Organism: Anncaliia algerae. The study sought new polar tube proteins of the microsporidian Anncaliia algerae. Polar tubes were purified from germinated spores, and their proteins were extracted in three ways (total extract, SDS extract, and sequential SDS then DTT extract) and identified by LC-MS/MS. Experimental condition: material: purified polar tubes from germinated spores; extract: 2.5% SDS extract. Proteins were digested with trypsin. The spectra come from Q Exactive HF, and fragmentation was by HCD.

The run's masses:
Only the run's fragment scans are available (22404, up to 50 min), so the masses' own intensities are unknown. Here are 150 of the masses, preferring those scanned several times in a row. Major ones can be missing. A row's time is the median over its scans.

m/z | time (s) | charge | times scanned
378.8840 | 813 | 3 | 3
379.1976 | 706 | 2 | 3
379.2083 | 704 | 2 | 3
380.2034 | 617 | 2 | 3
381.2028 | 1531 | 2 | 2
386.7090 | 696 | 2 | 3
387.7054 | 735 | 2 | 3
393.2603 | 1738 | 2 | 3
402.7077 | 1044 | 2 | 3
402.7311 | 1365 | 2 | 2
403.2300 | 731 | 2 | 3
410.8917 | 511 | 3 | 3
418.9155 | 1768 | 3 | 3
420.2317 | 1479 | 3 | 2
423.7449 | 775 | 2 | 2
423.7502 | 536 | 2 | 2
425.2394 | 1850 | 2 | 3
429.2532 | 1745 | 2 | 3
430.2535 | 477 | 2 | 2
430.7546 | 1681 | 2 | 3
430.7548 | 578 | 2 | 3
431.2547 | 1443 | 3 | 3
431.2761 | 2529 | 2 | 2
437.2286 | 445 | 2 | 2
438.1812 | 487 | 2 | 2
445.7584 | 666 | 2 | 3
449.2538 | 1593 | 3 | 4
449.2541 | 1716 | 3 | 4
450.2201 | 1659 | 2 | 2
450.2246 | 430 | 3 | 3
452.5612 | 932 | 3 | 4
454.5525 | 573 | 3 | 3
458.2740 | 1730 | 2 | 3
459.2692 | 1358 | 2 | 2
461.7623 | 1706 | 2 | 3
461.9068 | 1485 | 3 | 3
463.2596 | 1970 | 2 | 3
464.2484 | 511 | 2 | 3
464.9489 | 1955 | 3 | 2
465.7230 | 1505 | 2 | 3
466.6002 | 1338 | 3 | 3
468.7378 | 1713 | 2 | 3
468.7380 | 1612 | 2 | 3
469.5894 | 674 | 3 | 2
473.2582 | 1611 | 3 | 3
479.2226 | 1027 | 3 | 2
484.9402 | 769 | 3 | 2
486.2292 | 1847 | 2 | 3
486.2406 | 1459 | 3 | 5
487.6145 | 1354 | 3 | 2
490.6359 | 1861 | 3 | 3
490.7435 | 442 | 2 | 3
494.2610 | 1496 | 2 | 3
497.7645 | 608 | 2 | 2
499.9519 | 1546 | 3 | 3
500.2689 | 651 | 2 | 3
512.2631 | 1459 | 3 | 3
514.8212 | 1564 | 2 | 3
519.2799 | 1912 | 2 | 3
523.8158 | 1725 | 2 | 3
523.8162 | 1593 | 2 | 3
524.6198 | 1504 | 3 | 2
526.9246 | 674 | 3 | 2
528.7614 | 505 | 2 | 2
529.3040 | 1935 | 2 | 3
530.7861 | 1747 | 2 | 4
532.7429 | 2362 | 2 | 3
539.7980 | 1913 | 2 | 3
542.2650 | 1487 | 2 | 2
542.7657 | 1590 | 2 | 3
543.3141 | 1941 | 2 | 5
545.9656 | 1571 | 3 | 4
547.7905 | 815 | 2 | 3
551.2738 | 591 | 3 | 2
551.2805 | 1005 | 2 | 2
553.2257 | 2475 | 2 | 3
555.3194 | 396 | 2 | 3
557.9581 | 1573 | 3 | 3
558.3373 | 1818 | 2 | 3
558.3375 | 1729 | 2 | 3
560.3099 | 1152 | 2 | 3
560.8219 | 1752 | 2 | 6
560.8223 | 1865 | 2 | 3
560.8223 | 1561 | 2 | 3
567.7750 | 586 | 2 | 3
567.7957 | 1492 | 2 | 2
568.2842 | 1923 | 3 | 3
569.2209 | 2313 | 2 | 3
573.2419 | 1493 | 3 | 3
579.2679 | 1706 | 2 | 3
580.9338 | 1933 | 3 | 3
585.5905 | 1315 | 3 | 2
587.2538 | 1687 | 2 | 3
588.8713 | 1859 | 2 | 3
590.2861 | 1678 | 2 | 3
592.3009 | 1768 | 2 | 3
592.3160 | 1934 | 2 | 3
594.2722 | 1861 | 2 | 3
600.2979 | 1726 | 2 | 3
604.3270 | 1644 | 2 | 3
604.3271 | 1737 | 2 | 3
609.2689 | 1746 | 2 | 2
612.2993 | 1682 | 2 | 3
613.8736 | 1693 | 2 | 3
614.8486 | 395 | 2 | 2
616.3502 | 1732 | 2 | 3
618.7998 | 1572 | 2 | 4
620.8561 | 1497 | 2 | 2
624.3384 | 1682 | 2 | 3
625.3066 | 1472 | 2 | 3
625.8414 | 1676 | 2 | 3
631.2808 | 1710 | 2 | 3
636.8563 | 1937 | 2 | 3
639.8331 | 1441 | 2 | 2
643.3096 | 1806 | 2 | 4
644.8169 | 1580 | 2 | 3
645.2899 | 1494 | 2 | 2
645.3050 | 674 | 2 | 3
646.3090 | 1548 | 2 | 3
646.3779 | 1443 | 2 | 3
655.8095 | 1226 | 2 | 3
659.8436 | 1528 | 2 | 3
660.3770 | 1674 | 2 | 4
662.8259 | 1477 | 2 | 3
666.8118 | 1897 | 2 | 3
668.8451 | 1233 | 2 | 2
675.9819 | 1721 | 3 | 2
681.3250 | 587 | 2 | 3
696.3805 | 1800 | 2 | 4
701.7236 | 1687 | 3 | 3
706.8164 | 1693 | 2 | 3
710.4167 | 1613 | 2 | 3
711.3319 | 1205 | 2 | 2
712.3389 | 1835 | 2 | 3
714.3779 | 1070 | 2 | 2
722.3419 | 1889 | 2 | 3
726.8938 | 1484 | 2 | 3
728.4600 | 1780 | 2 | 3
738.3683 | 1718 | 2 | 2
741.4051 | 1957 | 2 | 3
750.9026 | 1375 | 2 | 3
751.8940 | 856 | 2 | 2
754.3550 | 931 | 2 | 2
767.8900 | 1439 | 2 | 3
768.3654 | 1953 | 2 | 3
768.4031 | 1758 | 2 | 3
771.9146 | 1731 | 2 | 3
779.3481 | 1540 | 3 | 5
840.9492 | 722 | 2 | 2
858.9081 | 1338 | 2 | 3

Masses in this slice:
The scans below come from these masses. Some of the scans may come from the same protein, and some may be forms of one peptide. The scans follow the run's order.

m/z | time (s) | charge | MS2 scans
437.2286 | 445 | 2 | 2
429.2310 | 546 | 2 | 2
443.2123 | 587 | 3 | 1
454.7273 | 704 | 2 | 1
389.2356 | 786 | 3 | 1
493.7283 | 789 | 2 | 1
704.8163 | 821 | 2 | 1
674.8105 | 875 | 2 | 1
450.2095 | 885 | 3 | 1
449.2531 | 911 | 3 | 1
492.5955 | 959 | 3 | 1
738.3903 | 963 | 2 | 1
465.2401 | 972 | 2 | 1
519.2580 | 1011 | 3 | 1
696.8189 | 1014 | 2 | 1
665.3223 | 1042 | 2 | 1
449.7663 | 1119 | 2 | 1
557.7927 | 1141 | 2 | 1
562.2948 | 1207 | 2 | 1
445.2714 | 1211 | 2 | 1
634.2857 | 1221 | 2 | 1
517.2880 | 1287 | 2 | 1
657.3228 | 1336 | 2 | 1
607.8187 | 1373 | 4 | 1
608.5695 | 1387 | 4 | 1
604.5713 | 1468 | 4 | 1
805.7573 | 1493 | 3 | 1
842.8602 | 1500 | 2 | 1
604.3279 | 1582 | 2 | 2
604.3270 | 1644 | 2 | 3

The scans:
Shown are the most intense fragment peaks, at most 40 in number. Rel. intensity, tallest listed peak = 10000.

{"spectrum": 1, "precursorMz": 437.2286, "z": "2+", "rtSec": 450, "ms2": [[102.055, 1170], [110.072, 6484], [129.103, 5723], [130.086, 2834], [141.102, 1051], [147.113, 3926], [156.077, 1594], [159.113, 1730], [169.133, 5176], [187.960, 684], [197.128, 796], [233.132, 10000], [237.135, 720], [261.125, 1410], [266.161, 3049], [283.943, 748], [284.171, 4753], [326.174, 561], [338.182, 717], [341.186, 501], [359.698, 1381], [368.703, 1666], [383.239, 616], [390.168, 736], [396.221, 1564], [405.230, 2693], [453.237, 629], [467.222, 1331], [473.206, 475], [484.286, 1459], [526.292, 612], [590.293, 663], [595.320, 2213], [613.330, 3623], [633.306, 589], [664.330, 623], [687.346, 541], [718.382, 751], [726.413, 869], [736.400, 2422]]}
Ions assigned: 233.132: a2 | 110.072: imm(H) | 129.103: y1-H2O | 284.171: y2 | 147.113: y1 | 613.330: y5 | 266.161: y2-H2O | 130.086: y1-NH3 | 405.230: p-CH4SO++ | 595.320: y5-H2O | 484.286: y4 | 261.125: b2 | 467.222: internal ETVH | 102.055: imm(E) | 726.413: y6 | 197.128: b2-CH4SO | 390.168: b3 | 237.135: internal VH | 338.182: internal TVH | 590.293: b5 | 383.239: y3 | 473.206: b4-H2O
Match: M(+15.99)IETVHK
Estimated probability: 99%

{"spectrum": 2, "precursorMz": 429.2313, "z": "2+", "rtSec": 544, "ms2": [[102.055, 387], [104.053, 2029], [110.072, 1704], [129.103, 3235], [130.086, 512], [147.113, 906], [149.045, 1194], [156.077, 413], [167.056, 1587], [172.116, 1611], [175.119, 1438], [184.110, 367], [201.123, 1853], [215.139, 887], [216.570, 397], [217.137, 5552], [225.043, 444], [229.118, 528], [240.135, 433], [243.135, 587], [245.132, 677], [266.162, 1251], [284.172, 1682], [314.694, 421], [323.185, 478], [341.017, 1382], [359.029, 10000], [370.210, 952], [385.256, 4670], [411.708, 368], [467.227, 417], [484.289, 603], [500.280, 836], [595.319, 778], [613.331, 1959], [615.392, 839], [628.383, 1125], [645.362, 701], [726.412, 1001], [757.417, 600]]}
Against scan 1, this peptide measures about 15.99 Da lighter. Recurring here: that scan's y1, y2, y4, y5 and y6. Moved by the same mass: scan 1's b2 to 245.132.
Ions assigned: 217.137: a2 | 129.103: y1-H2O | 104.053: imm(M) | 613.331: y5 | 110.072: imm(H) | 284.172: y2 | 266.162: y2-H2O | 726.412: y6 | 147.113: y1 | 595.319: y5-H2O | 245.132: b2 | 484.289: y4 | 130.086: y1-NH3 | 467.227: internal ETVH | 102.055: imm(E)
Match: MIETVHK
Estimated probability: 98%

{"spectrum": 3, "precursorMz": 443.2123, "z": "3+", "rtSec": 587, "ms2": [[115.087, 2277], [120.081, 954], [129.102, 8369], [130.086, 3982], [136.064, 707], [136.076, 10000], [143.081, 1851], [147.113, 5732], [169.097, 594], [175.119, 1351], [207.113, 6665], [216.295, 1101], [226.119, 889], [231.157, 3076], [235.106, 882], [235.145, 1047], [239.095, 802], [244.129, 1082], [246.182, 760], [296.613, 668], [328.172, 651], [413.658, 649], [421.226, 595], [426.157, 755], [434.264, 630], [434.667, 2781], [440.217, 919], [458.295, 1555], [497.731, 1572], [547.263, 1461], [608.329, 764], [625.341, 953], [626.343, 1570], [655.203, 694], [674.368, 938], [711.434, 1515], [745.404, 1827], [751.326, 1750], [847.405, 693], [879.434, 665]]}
Ions assigned: 136.076: imm(Y) | 129.102: y1-H2O | 207.113: a2 | 147.113: y1 | 130.086: y1-NH3 | 751.326: y6 | 497.731: y8++ | 547.263: y9++ | 244.129: internal DK | 440.217: y7++ | 235.106: b2 | 246.182: y2 | 879.434: y7
Match: AYVDKC(+57.02)DETVK
Estimated probability: 99%

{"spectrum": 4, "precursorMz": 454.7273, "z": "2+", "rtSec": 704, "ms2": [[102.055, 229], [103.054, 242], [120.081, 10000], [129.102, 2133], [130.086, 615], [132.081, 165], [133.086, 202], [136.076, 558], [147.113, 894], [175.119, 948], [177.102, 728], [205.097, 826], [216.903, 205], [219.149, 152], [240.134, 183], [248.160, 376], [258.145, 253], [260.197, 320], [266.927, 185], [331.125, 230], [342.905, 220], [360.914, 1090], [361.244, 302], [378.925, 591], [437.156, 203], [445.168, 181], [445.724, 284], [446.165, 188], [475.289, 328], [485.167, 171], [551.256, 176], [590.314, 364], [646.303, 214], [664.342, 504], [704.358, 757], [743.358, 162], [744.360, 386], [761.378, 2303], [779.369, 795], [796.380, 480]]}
Ions assigned: 120.081: imm(F) | 761.378: y7 | 129.102: y1-H2O | 147.113: y1 | 205.097: b2 | 704.358: y6 | 177.102: a2 | 130.086: y1-NH3 | 590.314: y5 | 475.289: y4 | 260.197: y2 | 361.244: y3 | 445.724: p-H2O++ | 331.125: internal DNT | 445.168: internal NDNT
Match: FGNDNTLK
Estimated probability: 99%

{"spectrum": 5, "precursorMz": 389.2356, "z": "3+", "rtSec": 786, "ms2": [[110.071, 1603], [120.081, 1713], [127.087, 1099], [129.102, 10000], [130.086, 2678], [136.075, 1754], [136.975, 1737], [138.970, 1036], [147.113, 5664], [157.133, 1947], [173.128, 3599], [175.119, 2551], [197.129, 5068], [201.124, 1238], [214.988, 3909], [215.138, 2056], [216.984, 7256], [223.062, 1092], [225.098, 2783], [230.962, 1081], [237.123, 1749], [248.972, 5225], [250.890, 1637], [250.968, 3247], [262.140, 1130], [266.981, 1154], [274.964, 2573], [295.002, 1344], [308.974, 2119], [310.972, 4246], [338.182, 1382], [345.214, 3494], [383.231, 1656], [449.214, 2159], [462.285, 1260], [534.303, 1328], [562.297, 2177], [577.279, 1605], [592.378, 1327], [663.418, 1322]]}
Ions assigned: 129.102: y1-H2O | 147.113: y1 | 345.214: y3 | 130.086: y1-NH3 | 562.297: b5-H2O | 449.214: b4-H2O | 215.138: a2 | 383.231: p-H2O+++ | 110.071: imm(H) | 338.182: internal ISH | 462.285: y8++
Match: EISHLIKPTK
Estimated probability: 55%

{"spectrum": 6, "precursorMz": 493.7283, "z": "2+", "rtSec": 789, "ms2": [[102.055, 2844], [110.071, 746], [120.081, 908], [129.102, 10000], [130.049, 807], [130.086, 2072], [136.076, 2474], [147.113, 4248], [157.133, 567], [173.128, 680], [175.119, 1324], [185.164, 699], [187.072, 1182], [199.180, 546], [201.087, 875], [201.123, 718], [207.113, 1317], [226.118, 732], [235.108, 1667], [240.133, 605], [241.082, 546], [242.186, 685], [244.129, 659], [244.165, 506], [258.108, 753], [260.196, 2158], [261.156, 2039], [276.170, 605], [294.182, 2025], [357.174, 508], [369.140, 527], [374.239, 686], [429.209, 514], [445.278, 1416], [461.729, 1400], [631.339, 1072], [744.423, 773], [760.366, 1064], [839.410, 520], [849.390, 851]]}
Ions assigned: 129.102: y1-H2O | 147.113: y1 | 102.055: imm(E) | 136.076: imm(Y) | 260.196: y2 | 130.086: y1-NH3 | 461.729: p-CH4SO++ | 242.186: y2-H2O | 839.410: y7
Match: M(+15.99)GEEYTLK
Estimated probability: 90%

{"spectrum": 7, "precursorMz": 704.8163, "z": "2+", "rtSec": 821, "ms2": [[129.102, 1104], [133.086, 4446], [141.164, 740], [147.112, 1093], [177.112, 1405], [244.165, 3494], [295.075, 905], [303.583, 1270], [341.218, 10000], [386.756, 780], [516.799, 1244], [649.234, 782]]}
Ions assigned: 341.218: y3 | 244.165: y2 | 129.102: y1-H2O | 147.112: y1 | 295.075: b2
Match: M(+15.99)M(+15.99)GEC(+57.02)QISVPPK
Estimated probability: 55%

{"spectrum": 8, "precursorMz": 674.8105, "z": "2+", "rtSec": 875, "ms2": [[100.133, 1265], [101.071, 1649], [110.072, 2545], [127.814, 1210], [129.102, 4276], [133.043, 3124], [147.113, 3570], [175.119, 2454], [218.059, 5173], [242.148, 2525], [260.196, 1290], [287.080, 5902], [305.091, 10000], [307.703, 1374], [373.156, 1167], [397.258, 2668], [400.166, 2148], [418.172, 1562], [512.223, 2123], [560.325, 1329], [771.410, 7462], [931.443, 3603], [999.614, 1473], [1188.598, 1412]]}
Ions assigned: 305.091: b3 | 771.410: y6 | 287.080: b3-H2O | 218.059: b2 | 129.102: y1-H2O | 931.443: y7 | 147.113: y1 | 133.043: a1 | 397.258: y3 | 110.072: imm(H) | 400.166: b4-H2O | 512.223: internal PNYH | 418.172: b4 | 1188.598: y10 | 560.325: y4 | 260.196: y2
Match: C(+57.02)GSIC(+57.02)PNYHLK
Estimated probability: 99%

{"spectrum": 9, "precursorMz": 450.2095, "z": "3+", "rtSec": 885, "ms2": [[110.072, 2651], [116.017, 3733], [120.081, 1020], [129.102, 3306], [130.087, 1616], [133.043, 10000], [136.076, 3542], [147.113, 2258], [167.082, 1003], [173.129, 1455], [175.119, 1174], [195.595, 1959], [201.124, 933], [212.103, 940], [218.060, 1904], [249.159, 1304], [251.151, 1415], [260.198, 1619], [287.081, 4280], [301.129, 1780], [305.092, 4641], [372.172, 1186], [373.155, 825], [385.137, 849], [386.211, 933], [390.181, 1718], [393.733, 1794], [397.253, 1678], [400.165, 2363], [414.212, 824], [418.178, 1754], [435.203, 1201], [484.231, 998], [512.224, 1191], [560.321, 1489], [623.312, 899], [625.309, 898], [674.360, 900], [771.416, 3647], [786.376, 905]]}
Same neutral mass as scan 8, in a different charge state and at about the same time. Shared peaks include that scan's b2, b3, b4, y1, y2, y3, y4 and y6.
Ions assigned: 133.043: a1 | 305.092: b3 | 287.081: b3-H2O | 771.416: y6 | 136.076: imm(Y) | 129.102: y1-H2O | 110.072: imm(H) | 400.165: b4-H2O | 147.113: y1 | 218.060: b2 | 301.129: internal YH | 418.178: b4 | 390.181: a4 | 397.253: y3 | 260.198: y2 | 130.087: y1-NH3 | 560.321: y4 | 173.129: internal SI-CO | 251.151: internal HL | 512.224: internal PNYH | 212.103: internal PN | 201.124: internal SI | 386.211: y6++ | 674.360: y5 | 625.309: internal PNYHL | 414.212: internal YHL
Match: C(+57.02)GSIC(+57.02)PNYHLK
Estimated probability: 99%

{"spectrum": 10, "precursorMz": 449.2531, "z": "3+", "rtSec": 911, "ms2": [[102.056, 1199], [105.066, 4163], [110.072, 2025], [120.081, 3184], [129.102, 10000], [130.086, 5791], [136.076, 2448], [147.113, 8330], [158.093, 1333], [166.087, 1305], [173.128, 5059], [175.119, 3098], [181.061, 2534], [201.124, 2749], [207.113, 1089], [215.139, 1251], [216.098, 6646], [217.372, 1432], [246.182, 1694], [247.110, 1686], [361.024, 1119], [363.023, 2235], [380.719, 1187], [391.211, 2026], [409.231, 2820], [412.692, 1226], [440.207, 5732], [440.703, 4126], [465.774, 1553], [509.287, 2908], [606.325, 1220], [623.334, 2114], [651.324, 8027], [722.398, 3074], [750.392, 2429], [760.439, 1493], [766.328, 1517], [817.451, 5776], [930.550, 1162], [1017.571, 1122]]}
Ions assigned: 216.098: b2 | 817.451: y7 | 175.119: y1 | 509.287: y9++ | 409.231: y7++ | 465.774: y8++ | 760.439: y6 | 158.093: y1-NH3 | 102.056: imm(E) | 380.719: y6++ | 930.550: y8 | 1017.571: y9
Match: SQLSLGSEQIKR
Estimated probability: 99%

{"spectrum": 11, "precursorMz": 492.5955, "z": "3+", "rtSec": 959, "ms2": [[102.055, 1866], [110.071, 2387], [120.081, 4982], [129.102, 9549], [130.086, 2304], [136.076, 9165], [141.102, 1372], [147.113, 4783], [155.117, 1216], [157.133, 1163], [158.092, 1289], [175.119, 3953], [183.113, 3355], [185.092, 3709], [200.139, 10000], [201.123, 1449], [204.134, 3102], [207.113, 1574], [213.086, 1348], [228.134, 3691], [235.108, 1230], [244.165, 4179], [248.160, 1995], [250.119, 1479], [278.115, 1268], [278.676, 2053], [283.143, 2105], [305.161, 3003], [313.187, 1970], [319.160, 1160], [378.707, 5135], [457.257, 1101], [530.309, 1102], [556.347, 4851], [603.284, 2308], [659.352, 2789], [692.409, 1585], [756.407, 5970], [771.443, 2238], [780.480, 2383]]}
Ions assigned: 200.139: a2 | 129.102: y1-H2O | 136.076: imm(Y) | 556.347: y5 | 147.113: y1 | 244.165: y2 | 228.134: b2 | 130.086: y1-NH3 | 278.676: y5++ | 313.187: internal PSK | 102.055: imm(E)
Match: INYAETDLPSKPK
Estimated probability: 90%

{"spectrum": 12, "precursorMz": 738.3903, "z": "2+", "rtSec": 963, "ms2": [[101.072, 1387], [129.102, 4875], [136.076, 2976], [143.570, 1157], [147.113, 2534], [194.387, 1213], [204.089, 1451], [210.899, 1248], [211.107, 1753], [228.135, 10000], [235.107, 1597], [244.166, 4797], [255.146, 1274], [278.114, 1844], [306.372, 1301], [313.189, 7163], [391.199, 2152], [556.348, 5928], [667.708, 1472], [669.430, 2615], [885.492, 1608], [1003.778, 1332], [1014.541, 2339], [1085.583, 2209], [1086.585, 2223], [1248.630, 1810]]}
The same neutral mass as scan 11, in a different charge state and at about the same time. Shared peaks include scan 11's b2, y1, y2 and y5.
Ions assigned: 228.135: b2 | 313.189: internal PSK | 556.348: y5 | 129.102: y1-H2O | 244.166: y2 | 136.076: imm(Y) | 669.430: y6 | 147.113: y1 | 1014.541: y9 | 1086.585: y10 isotope | 1085.583: y10 | 391.199: b3 | 278.114: internal NY | 1248.630: y11 | 211.107: b2-NH3 | 885.492: y8 | 235.107: internal YA
Match: INYAETDLPSKPK
Estimated probability: 99%

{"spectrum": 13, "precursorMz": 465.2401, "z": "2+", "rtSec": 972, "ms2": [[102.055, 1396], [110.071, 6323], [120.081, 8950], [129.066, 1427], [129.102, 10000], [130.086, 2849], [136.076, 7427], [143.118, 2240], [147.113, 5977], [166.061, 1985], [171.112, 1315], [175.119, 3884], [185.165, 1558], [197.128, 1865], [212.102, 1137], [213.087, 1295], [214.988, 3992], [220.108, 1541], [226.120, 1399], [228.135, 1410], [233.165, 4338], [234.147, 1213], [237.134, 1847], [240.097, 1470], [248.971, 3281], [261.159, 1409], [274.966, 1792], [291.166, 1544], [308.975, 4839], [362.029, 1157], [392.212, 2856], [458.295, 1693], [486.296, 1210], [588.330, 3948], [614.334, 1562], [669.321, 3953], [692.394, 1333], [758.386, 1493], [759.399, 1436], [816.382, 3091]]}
Ions assigned: 129.102: y1-H2O | 120.081: imm(F) | 136.076: imm(Y) | 147.113: y1 | 233.165: a2 | 669.321: y6 | 816.382: y7 | 392.212: y4 | 130.086: y1-NH3 | 291.166: y3 | 261.159: b2 | 234.147: y2
Match: IFNYTGSK
Estimated probability: 95%

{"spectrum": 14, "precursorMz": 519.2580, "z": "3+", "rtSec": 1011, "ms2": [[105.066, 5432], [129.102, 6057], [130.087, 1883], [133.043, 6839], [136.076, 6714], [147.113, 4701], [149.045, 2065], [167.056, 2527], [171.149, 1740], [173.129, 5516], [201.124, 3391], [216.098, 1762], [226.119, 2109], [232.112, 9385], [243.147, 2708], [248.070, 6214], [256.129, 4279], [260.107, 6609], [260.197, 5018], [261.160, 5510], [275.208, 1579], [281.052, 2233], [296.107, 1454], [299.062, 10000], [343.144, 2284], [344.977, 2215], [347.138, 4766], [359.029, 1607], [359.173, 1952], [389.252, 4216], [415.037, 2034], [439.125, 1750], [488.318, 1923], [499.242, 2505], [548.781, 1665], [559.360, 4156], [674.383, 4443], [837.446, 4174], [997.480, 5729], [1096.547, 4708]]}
Ions assigned: 133.043: imm(C(cam)) | 136.076: imm(Y) | 129.102: y1-H2O | 997.480: y8 | 173.129: a2 | 347.138: internal SC(+57.02)V | 1096.547: y9 | 147.113: y1 | 674.383: y6 | 389.252: y3 | 837.446: y7 | 559.360: y5 | 201.124: b2 | 499.242: y8++ | 343.144: b3-H2O | 359.173: internal C(+57.02)VV | 488.318: y4 | 130.087: y1-NH3 | 439.125: internal C(+57.02)YD | 548.781: y9++ | 275.208: y2
Match: LSC(+57.02)VVC(+57.02)YDAVNKK
Estimated probability: 99%

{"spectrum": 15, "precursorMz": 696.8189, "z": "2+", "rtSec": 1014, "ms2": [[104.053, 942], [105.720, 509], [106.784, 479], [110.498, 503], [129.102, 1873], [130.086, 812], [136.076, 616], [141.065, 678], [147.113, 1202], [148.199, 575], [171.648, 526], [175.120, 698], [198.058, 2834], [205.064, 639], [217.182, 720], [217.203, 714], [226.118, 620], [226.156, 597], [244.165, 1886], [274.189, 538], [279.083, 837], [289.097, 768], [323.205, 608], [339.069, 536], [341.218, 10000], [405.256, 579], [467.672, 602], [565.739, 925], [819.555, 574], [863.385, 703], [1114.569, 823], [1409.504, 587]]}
Ions assigned: 341.218: y3 | 244.165: y2 | 129.102: y1-H2O | 147.113: y1 | 104.053: imm(M) | 279.083: b2 | 130.086: y1-NH3 | 289.097: internal C(+57.02)Q | 323.205: y3-H2O | 226.156: y2-H2O
Match: M(+15.99)MGEC(+57.02)QISVPPK
Estimated probability: 45%
Other candidates: MM(+15.99)GEC(+57.02)QISVPPK, probability 35%
The peaks do not settle the modification site.

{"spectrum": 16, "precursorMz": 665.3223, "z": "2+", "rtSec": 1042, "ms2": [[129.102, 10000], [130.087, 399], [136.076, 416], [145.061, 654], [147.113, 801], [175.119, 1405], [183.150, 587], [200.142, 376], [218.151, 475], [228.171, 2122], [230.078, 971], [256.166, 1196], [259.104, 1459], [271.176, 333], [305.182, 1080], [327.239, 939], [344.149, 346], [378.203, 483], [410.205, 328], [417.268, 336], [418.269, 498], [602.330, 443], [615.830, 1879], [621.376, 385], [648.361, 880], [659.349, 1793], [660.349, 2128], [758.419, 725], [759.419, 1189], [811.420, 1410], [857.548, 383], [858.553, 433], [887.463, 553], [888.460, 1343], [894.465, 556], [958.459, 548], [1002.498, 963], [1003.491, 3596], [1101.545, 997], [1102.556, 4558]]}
Ions assigned: 129.102: y1-H2O | 259.104: b3 | 811.420: y7 | 305.182: y3 | 648.361: y6 | 147.113: y1 | 145.061: b2 | 894.465: y8-CH4SO | 958.459: y8 | 418.269: y4 | 218.151: y2 | 136.076: imm(Y) | 130.087: y1-NH3 | 200.142: y2-H2O
Match: SGNLM(+15.99)YTEISAK
Estimated probability: 99%

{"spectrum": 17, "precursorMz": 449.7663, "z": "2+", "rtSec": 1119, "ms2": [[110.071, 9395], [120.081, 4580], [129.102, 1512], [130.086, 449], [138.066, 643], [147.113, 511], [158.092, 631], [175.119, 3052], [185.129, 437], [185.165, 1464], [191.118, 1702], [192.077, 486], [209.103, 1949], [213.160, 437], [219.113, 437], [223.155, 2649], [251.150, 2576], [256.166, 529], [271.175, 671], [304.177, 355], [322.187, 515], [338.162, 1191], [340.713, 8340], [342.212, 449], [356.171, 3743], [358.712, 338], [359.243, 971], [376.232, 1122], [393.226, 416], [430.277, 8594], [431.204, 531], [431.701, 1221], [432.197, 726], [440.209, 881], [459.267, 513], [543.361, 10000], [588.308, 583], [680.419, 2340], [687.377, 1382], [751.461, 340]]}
Ions assigned: 543.361: y5 | 110.071: imm(H) | 430.277: y4 | 340.713: y6++ | 120.081: imm(F) | 356.171: b3 | 175.119: y1 | 223.155: internal HL-CO | 251.150: internal HL | 680.419: y6 | 209.103: internal AH | 191.118: a2 | 338.162: b3-H2O | 376.232: y7++ | 359.243: y3 | 271.175: y2-NH3 | 158.092: y1-NH3 | 256.166: internal LAA | 322.187: internal AHL | 342.212: y3-NH3 | 185.129: internal LA | 219.113: b2 | 393.226: internal AHLA | 751.461: y7
Match: FAHLAALR
Estimated probability: 99%

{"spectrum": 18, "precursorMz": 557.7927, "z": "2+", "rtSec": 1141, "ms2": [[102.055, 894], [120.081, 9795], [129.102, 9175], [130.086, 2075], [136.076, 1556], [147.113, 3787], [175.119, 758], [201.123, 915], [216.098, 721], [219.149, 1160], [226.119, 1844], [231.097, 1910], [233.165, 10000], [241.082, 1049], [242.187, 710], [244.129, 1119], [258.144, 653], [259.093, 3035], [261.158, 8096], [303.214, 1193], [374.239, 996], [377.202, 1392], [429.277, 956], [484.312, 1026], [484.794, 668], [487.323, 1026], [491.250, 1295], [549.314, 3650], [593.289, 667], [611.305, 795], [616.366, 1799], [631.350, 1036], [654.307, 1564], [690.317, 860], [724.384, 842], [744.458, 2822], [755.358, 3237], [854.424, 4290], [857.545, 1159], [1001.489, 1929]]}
Ions assigned: 233.165: a2 | 120.081: imm(F) | 129.102: y1-H2O | 261.158: b2 | 854.424: y7 | 147.113: y1 | 755.358: y6 | 130.086: y1-NH3 | 1001.489: y8 | 231.097: internal TE | 654.307: y5 | 136.076: imm(Y) | 377.202: y3 | 491.250: y4 | 201.123: internal VT | 102.055: imm(E) | 216.098: internal NT | 258.144: y2-H2O
Match: IFVTYNTEK
Estimated probability: 99%

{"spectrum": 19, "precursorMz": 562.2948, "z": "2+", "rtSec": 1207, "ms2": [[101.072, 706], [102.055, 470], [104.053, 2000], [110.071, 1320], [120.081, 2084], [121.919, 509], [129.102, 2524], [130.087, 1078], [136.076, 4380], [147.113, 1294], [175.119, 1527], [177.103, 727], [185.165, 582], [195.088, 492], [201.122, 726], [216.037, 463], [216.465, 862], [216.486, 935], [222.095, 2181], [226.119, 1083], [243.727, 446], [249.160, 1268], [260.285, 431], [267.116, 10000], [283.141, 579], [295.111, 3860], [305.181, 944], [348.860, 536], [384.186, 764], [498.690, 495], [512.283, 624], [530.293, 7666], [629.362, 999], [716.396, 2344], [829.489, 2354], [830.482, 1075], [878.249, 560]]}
Ions assigned: 267.116: a2 | 530.293: y5 | 136.076: imm(Y) | 295.111: b2 | 129.102: y1-H2O | 829.489: y8 | 716.396: y7 | 104.053: imm(M) | 147.113: y1 | 226.119: internal PQ | 130.087: y1-NH3 | 629.362: y6 | 305.181: y3 | 384.186: internal PQGT | 201.122: internal IS | 101.072: imm(Q) | 512.283: y5-H2O | 283.141: internal PQG
Match: MYISVPQGTK
Estimated probability: 99%

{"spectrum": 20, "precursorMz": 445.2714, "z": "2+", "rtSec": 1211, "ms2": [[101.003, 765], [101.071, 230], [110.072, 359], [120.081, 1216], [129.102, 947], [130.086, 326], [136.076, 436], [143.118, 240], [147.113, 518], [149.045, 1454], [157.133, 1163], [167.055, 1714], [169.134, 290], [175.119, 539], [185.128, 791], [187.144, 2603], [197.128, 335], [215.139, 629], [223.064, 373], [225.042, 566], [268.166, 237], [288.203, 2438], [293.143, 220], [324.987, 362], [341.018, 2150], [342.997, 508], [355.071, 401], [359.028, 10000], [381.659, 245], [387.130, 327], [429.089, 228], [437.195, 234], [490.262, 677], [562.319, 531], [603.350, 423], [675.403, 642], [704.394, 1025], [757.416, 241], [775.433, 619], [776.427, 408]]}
Ions assigned: 187.144: a2 | 129.102: y1-H2O | 675.403: y7 | 215.139: b2 | 562.319: y6 | 147.113: y1 | 197.128: b2-H2O | 130.086: y1-NH3
Match: TLLGISSAK
Estimated probability: 70%

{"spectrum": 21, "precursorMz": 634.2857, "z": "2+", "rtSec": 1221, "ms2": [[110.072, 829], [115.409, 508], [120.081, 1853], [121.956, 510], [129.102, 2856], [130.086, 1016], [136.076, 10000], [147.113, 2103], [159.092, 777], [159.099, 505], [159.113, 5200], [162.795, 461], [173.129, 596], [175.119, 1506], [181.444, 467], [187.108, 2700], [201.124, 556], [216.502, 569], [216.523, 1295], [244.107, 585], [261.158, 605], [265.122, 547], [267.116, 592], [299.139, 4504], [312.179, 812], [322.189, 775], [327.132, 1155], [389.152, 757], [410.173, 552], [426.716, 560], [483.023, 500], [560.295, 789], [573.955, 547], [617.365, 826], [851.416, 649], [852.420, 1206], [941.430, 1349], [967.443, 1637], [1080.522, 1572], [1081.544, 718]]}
Ions assigned: no ion series assigned
Match: none found

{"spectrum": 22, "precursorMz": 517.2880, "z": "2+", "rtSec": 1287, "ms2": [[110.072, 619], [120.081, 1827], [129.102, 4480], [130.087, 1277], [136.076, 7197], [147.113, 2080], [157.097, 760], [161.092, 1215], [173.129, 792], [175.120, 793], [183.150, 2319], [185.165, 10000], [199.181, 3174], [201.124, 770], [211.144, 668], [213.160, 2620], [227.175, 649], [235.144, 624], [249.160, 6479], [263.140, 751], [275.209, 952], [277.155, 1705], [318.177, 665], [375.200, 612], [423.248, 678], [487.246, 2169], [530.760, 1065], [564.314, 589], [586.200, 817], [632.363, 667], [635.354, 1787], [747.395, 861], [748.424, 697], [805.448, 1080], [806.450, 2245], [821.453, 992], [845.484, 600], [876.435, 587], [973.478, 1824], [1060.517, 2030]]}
Ions assigned: 129.102: y1-H2O | 147.113: y1 | 120.081: imm(F) | 635.354: y6 | 130.087: y1-NH3 | 161.092: a2 | 423.248: y8++ | 318.177: y3 | 845.484: y8 | 564.314: y5
Match: TSPIAFVGNK
Estimated probability: 99%

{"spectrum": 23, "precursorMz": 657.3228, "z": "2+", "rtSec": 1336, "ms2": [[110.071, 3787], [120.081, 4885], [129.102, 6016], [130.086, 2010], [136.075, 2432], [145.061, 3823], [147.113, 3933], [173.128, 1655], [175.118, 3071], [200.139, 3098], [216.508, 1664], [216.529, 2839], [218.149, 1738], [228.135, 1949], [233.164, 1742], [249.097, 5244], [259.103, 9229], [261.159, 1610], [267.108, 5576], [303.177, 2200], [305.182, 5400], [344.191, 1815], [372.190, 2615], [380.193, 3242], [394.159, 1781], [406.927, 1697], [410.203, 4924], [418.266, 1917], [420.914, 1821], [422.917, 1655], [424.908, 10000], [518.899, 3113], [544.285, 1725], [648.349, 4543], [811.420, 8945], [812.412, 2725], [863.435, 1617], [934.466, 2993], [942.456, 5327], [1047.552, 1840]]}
Relative to scan 16, this peptide measures about 16.00 Da lighter. Shared peaks include scan 16's b2, b3, y1, y2, y3, y4, y6 and y7. Moved by the same mass: that scan's y8 to 942.456.
Ions assigned: 259.103: b3 | 811.420: y7 | 129.102: y1-H2O | 305.182: y3 | 942.456: y8 | 648.349: y6 | 147.113: y1 | 145.061: b2 | 200.139: y2-H2O | 372.190: b4 | 136.075: imm(Y) | 130.086: y1-NH3 | 418.266: y4 | 344.191: a4 | 394.159: internal YTE | 218.149: y2
Match: SGNLMYTEISAK
Estimated probability: 99%

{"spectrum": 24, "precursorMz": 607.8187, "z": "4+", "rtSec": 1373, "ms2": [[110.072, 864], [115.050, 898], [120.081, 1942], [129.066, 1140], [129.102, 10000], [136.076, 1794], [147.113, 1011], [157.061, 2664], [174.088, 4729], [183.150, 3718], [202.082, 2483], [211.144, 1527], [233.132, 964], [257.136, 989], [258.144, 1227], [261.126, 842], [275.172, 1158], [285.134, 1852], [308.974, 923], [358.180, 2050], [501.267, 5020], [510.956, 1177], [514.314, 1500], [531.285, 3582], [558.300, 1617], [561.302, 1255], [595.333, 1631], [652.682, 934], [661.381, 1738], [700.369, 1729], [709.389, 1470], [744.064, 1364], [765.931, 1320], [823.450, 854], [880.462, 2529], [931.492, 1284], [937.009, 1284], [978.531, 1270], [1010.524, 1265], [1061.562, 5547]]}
Ions assigned: 129.102: y1-H2O | 120.081: imm(F) | 136.076: imm(Y) | 661.381: b5 | 514.314: b4 | 561.302: b9-NH3++ | 147.113: y1
Match: RPFIFVTYNTEKEKDEAVNK
Estimated probability: 60%

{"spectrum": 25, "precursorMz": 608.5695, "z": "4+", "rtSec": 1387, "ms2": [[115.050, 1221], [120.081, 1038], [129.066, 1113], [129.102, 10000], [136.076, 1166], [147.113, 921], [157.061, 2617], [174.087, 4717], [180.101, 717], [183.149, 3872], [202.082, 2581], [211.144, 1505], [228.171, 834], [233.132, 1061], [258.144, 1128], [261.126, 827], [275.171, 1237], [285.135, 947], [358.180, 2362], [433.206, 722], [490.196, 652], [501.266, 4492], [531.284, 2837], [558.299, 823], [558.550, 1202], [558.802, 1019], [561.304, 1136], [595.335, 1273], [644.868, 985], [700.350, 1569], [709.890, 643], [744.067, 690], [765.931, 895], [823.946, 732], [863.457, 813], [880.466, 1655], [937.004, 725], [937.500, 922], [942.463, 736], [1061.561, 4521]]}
Ions assigned: 129.102: y1-H2O | 174.087: a2 | 1061.561: y9 | 501.266: y4 | 183.149: internal PI-CO | 531.284: y9++ | 202.082: b2 | 358.180: internal PIM(+15.99) | 880.466: y15++ | 211.144: internal PI | 595.335: y10++ | 275.171: y2 | 558.550: y19++++ isotope | 136.076: imm(Y) | 561.304: internal PTYAK | 258.144: y2-NH3 | 233.132: internal IM(+15.99)-CO | 558.802: y19++++ 2nd isotope | 644.868: y11++ | 937.500: y16++ isotope | 147.113: y1 | 765.931: y13++ | 228.171: internal VK | 261.126: internal IM(+15.99) | 558.299: y19++++ | 863.457: y7 | 937.004: y16++ | 433.206: internal PTYA | 744.067: y19+++ | 490.196: internal M(+15.99)IND
Match: NSPIM(+15.99)INDLEVKPTYAKPEQK
Estimated probability: 99%

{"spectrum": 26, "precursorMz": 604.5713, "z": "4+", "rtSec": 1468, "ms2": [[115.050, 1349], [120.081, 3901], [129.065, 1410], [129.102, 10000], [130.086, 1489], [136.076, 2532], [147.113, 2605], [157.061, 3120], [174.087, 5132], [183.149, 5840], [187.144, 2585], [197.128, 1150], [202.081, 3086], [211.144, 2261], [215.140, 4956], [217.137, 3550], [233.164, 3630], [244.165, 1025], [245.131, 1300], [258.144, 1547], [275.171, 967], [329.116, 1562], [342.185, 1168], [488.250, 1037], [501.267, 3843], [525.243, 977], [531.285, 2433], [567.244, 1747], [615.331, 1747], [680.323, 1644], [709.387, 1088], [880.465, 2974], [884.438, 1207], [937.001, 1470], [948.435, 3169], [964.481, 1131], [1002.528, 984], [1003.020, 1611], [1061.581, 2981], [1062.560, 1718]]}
Compared with scan 25, this peptide measures about 15.99 Da lighter. Shared peaks include scan 25's b2, y1, y2, y4, y9++, y15++ and y16++.
Ions assigned: 129.102: y1-H2O | 174.087: a2 | 501.267: y4 | 202.081: b2 | 880.465: y15++ | 147.113: y1 | 136.076: imm(Y) | 531.285: y9++ | 258.144: y2-NH3 | 130.086: y1-NH3 | 937.001: y16++ | 342.185: internal PIM | 709.387: y12++ | 1002.528: y17++ | 525.243: b5-H2O | 275.171: y2
Match: NSPIMINDLEVKPTYAKPEQK
Estimated probability: 90%

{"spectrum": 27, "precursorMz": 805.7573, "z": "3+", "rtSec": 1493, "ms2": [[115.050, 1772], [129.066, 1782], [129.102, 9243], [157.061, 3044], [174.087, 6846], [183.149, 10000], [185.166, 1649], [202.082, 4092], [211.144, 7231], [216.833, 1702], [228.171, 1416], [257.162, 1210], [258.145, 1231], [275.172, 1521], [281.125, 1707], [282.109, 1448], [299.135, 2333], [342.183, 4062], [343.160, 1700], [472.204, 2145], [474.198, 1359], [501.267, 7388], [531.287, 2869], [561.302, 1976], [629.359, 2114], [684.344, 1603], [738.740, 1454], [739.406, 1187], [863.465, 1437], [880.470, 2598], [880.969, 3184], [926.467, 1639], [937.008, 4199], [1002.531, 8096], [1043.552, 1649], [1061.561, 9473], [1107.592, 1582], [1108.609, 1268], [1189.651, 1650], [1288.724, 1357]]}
Same neutral mass as scan 26, at another charge and at about the same time. Shared peaks include that scan's b2, y2, y4, y9++, y15++, y16++ and y17++.
Ions assigned: 183.149: internal PI-CO | 1061.561: y9 | 129.102: y1-H2O | 1002.531: y17++ | 501.267: y4 | 211.144: internal PI | 174.087: a2 | 937.008: y16++ | 202.082: b2 | 342.183: internal PIM | 880.969: y15++ isotope | 531.287: y9++ | 880.470: y15++ | 299.135: b3 | 472.204: internal NDLE | 629.359: y5 | 561.302: internal PTYAK | 281.125: b3-H2O | 343.160: internal IND | 1189.651: y10 | 1043.552: y9-H2O | 684.344: internal PIMIND | 1107.592: y19++ | 275.172: y2 | 282.109: b3-NH3 | 863.465: y7 | 228.171: internal VK | 1288.724: y11 | 258.145: y2-NH3 | 257.162: y2-H2O
Match: NSPIMINDLEVKPTYAKPEQK
Estimated probability: 99%

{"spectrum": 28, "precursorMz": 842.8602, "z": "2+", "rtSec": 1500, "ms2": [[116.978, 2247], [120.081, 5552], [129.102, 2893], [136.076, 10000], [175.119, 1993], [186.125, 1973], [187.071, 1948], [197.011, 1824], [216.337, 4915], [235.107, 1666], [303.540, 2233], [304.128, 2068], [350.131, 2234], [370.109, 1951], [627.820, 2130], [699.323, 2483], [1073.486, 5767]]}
Ions assigned: 136.076: imm(Y) | 1073.486: y9 | 120.081: imm(F) | 129.102: y1-H2O | 699.323: y6 | 350.131: b3 | 187.071: b2
Match: EGYFDPNYSQSSYK
Estimated probability: 85%

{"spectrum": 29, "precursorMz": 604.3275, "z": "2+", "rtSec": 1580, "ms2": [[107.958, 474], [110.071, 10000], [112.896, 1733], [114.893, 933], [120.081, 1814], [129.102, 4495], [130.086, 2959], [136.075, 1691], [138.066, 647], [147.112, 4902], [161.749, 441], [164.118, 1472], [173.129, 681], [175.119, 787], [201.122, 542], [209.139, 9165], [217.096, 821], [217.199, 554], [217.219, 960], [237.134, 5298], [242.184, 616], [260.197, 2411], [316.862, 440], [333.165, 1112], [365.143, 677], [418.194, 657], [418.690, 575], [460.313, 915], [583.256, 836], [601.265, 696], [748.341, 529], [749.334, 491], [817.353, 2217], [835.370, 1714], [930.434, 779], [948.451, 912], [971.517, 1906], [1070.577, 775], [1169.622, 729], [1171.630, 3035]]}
Ions assigned: 110.071: imm(H) | 209.139: a2 | 237.134: b2 | 147.112: y1 | 129.102: y1-H2O | 130.086: y1-NH3 | 260.197: y2 | 817.353: b7-H2O | 971.517: y8 | 120.081: imm(F) | 835.370: b7 | 136.075: imm(Y) | 333.165: b3-H2O | 460.313: y4 | 948.451: b8 | 583.256: b5-H2O | 930.434: b8-H2O | 1070.577: y9 | 601.265: b5 | 173.129: internal SI-CO | 365.143: internal NSY | 418.194: b7++ | 242.184: y2-H2O | 201.122: internal SI | 748.341: b6
Match: HVNSYFSIIK
Estimated probability: 99%

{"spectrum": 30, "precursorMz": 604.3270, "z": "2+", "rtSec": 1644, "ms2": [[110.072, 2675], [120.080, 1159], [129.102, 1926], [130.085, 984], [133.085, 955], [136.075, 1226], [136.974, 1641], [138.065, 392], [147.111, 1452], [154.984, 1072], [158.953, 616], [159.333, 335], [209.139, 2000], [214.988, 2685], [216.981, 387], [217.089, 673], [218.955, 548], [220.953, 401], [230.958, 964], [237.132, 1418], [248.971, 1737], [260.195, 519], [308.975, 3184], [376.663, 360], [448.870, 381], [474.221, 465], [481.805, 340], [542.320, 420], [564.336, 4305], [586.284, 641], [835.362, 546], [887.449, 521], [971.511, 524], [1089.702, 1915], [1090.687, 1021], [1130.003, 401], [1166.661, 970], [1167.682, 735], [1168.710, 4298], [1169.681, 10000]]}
The same precursor as scan 29. Shared peaks include scan 29's b2, b7, y1, y2 and y8.
Ions assigned: 110.072: imm(H) | 209.139: a2 | 129.102: y1-H2O | 147.111: y1 | 237.132: b2 | 136.075: imm(Y) | 120.080: imm(F) | 130.085: y1-NH3 | 835.362: b7 | 971.511: y8 | 260.195: y2
Match: HVNSYFSIIK
Estimated probability: 90%

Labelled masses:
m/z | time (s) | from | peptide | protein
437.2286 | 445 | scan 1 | M(+15.99)IETVHK | Ribosomal protein S19e (A0A059F2T8)
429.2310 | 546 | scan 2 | MIETVHK | Ribosomal protein S19e (A0A059F2T8)
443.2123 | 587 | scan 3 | AYVDKC(+57.02)DETVK | Piwi domain-containing protein (A0A059EYV7)
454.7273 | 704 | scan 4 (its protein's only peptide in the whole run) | FGNDNTLK | Uncharacterized protein (A0A059EZI6) (rests on one peptide)
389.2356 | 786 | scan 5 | EISHLIKPTK (uncertain) | Signal recognition particle 54 kDa protein homolog (A0A059EY24), if the peptide is right
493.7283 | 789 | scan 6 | M(+15.99)GEEYTLK | RRM domain-containing protein (A0A059EZA8)
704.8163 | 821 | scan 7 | M(+15.99)M(+15.99)GEC(+57.02)QISVPPK (uncertain) | RRM domain-containing protein (A0A059EZA8), if the peptide is right
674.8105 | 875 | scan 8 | C(+57.02)GSIC(+57.02)PNYHLK | 40S ribosomal protein S15a (A0A059EYW7)
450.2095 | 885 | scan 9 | C(+57.02)GSIC(+57.02)PNYHLK | 40S ribosomal protein S15a (A0A059EYW7)
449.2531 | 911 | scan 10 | SQLSLGSEQIKR | Uncharacterized protein (A0A059F4R1)
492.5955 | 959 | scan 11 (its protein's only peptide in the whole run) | INYAETDLPSKPK | RRM domain-containing protein (A0A059EWI9) (rests on one peptide)
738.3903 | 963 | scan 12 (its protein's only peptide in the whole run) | INYAETDLPSKPK | RRM domain-containing protein (A0A059EWI9) (rests on one peptide)
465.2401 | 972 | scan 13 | IFNYTGSK | SEP domain-containing protein (A0A059F4X9)
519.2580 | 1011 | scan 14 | LSC(+57.02)VVC(+57.02)YDAVNKK | Uncharacterized protein (A0A059F4R1)
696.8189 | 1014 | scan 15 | M(+15.99)MGEC(+57.02)QISVPPK (only a guess) | RRM domain-containing protein (A0A059EZA8), if the peptide is right
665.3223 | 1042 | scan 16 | SGNLM(+15.99)YTEISAK | GTP-binding nuclear protein (A0A059EYU8)
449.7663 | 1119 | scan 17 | FAHLAALR | Piwi domain-containing protein (A0A059EYV7)
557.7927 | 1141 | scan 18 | IFVTYNTEK | RRM domain-containing protein (A0A059EZA8)
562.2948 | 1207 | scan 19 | MYISVPQGTK | Uncharacterized protein (A0A059F4R1)
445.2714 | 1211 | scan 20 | TLLGISSAK (uncertain) | Uncharacterized protein (A0A059EWT3), if the peptide is right
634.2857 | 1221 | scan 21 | unassigned | -
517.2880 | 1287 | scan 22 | TSPIAFVGNK | Uncharacterized protein (A0A059EWT3)
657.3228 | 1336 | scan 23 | SGNLMYTEISAK | GTP-binding nuclear protein (A0A059EYU8)
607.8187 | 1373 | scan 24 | RPFIFVTYNTEKEKDEAVNK (uncertain) | RRM domain-containing protein (A0A059EZA8), if the peptide is right
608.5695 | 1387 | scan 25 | NSPIM(+15.99)INDLEVKPTYAKPEQK | RRM domain-containing protein (A0A059EZA8)
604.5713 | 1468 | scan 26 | NSPIMINDLEVKPTYAKPEQK | RRM domain-containing protein (A0A059EZA8)
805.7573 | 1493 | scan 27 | NSPIMINDLEVKPTYAKPEQK | RRM domain-containing protein (A0A059EZA8)
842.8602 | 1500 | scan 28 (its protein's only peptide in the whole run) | EGYFDPNYSQSSYK | Uncharacterized protein (A0A059F1P3) (rests on one peptide)
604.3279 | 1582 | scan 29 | HVNSYFSIIK | Ribosomal protein S19e (A0A059F2T8)
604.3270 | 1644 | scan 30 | HVNSYFSIIK | Ribosomal protein S19e (A0A059F2T8)

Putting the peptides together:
- Scans 1, 2, 29 and 30: 2 peptides of Ribosomal protein S19e (H312_01083, A0A059F2T8). These scans cover residues 1-7 and 92-101 of its 137 residues.
- Scans 3 and 17: 2 peptides of Piwi domain-containing protein (H312_02662, A0A059EYV7). These scans cover residues 71-78 and 81-91 of its 106 residues.
- Scans 6, 18, 25, 26 and 27: 3 peptides of RRM domain-containing protein (H312_02562, A0A059EZA8). These scans cover residues 42-62, 115-123 and 137-144 of its 165 residues. Scans 7, 15 and 24 may belong here too.
- Scans 10, 14 and 19: 3 peptides of Uncharacterized protein (H312_00599, A0A059F4R1). These scans cover residues 26-37, 53-62 and 227-239 of its 368 residues.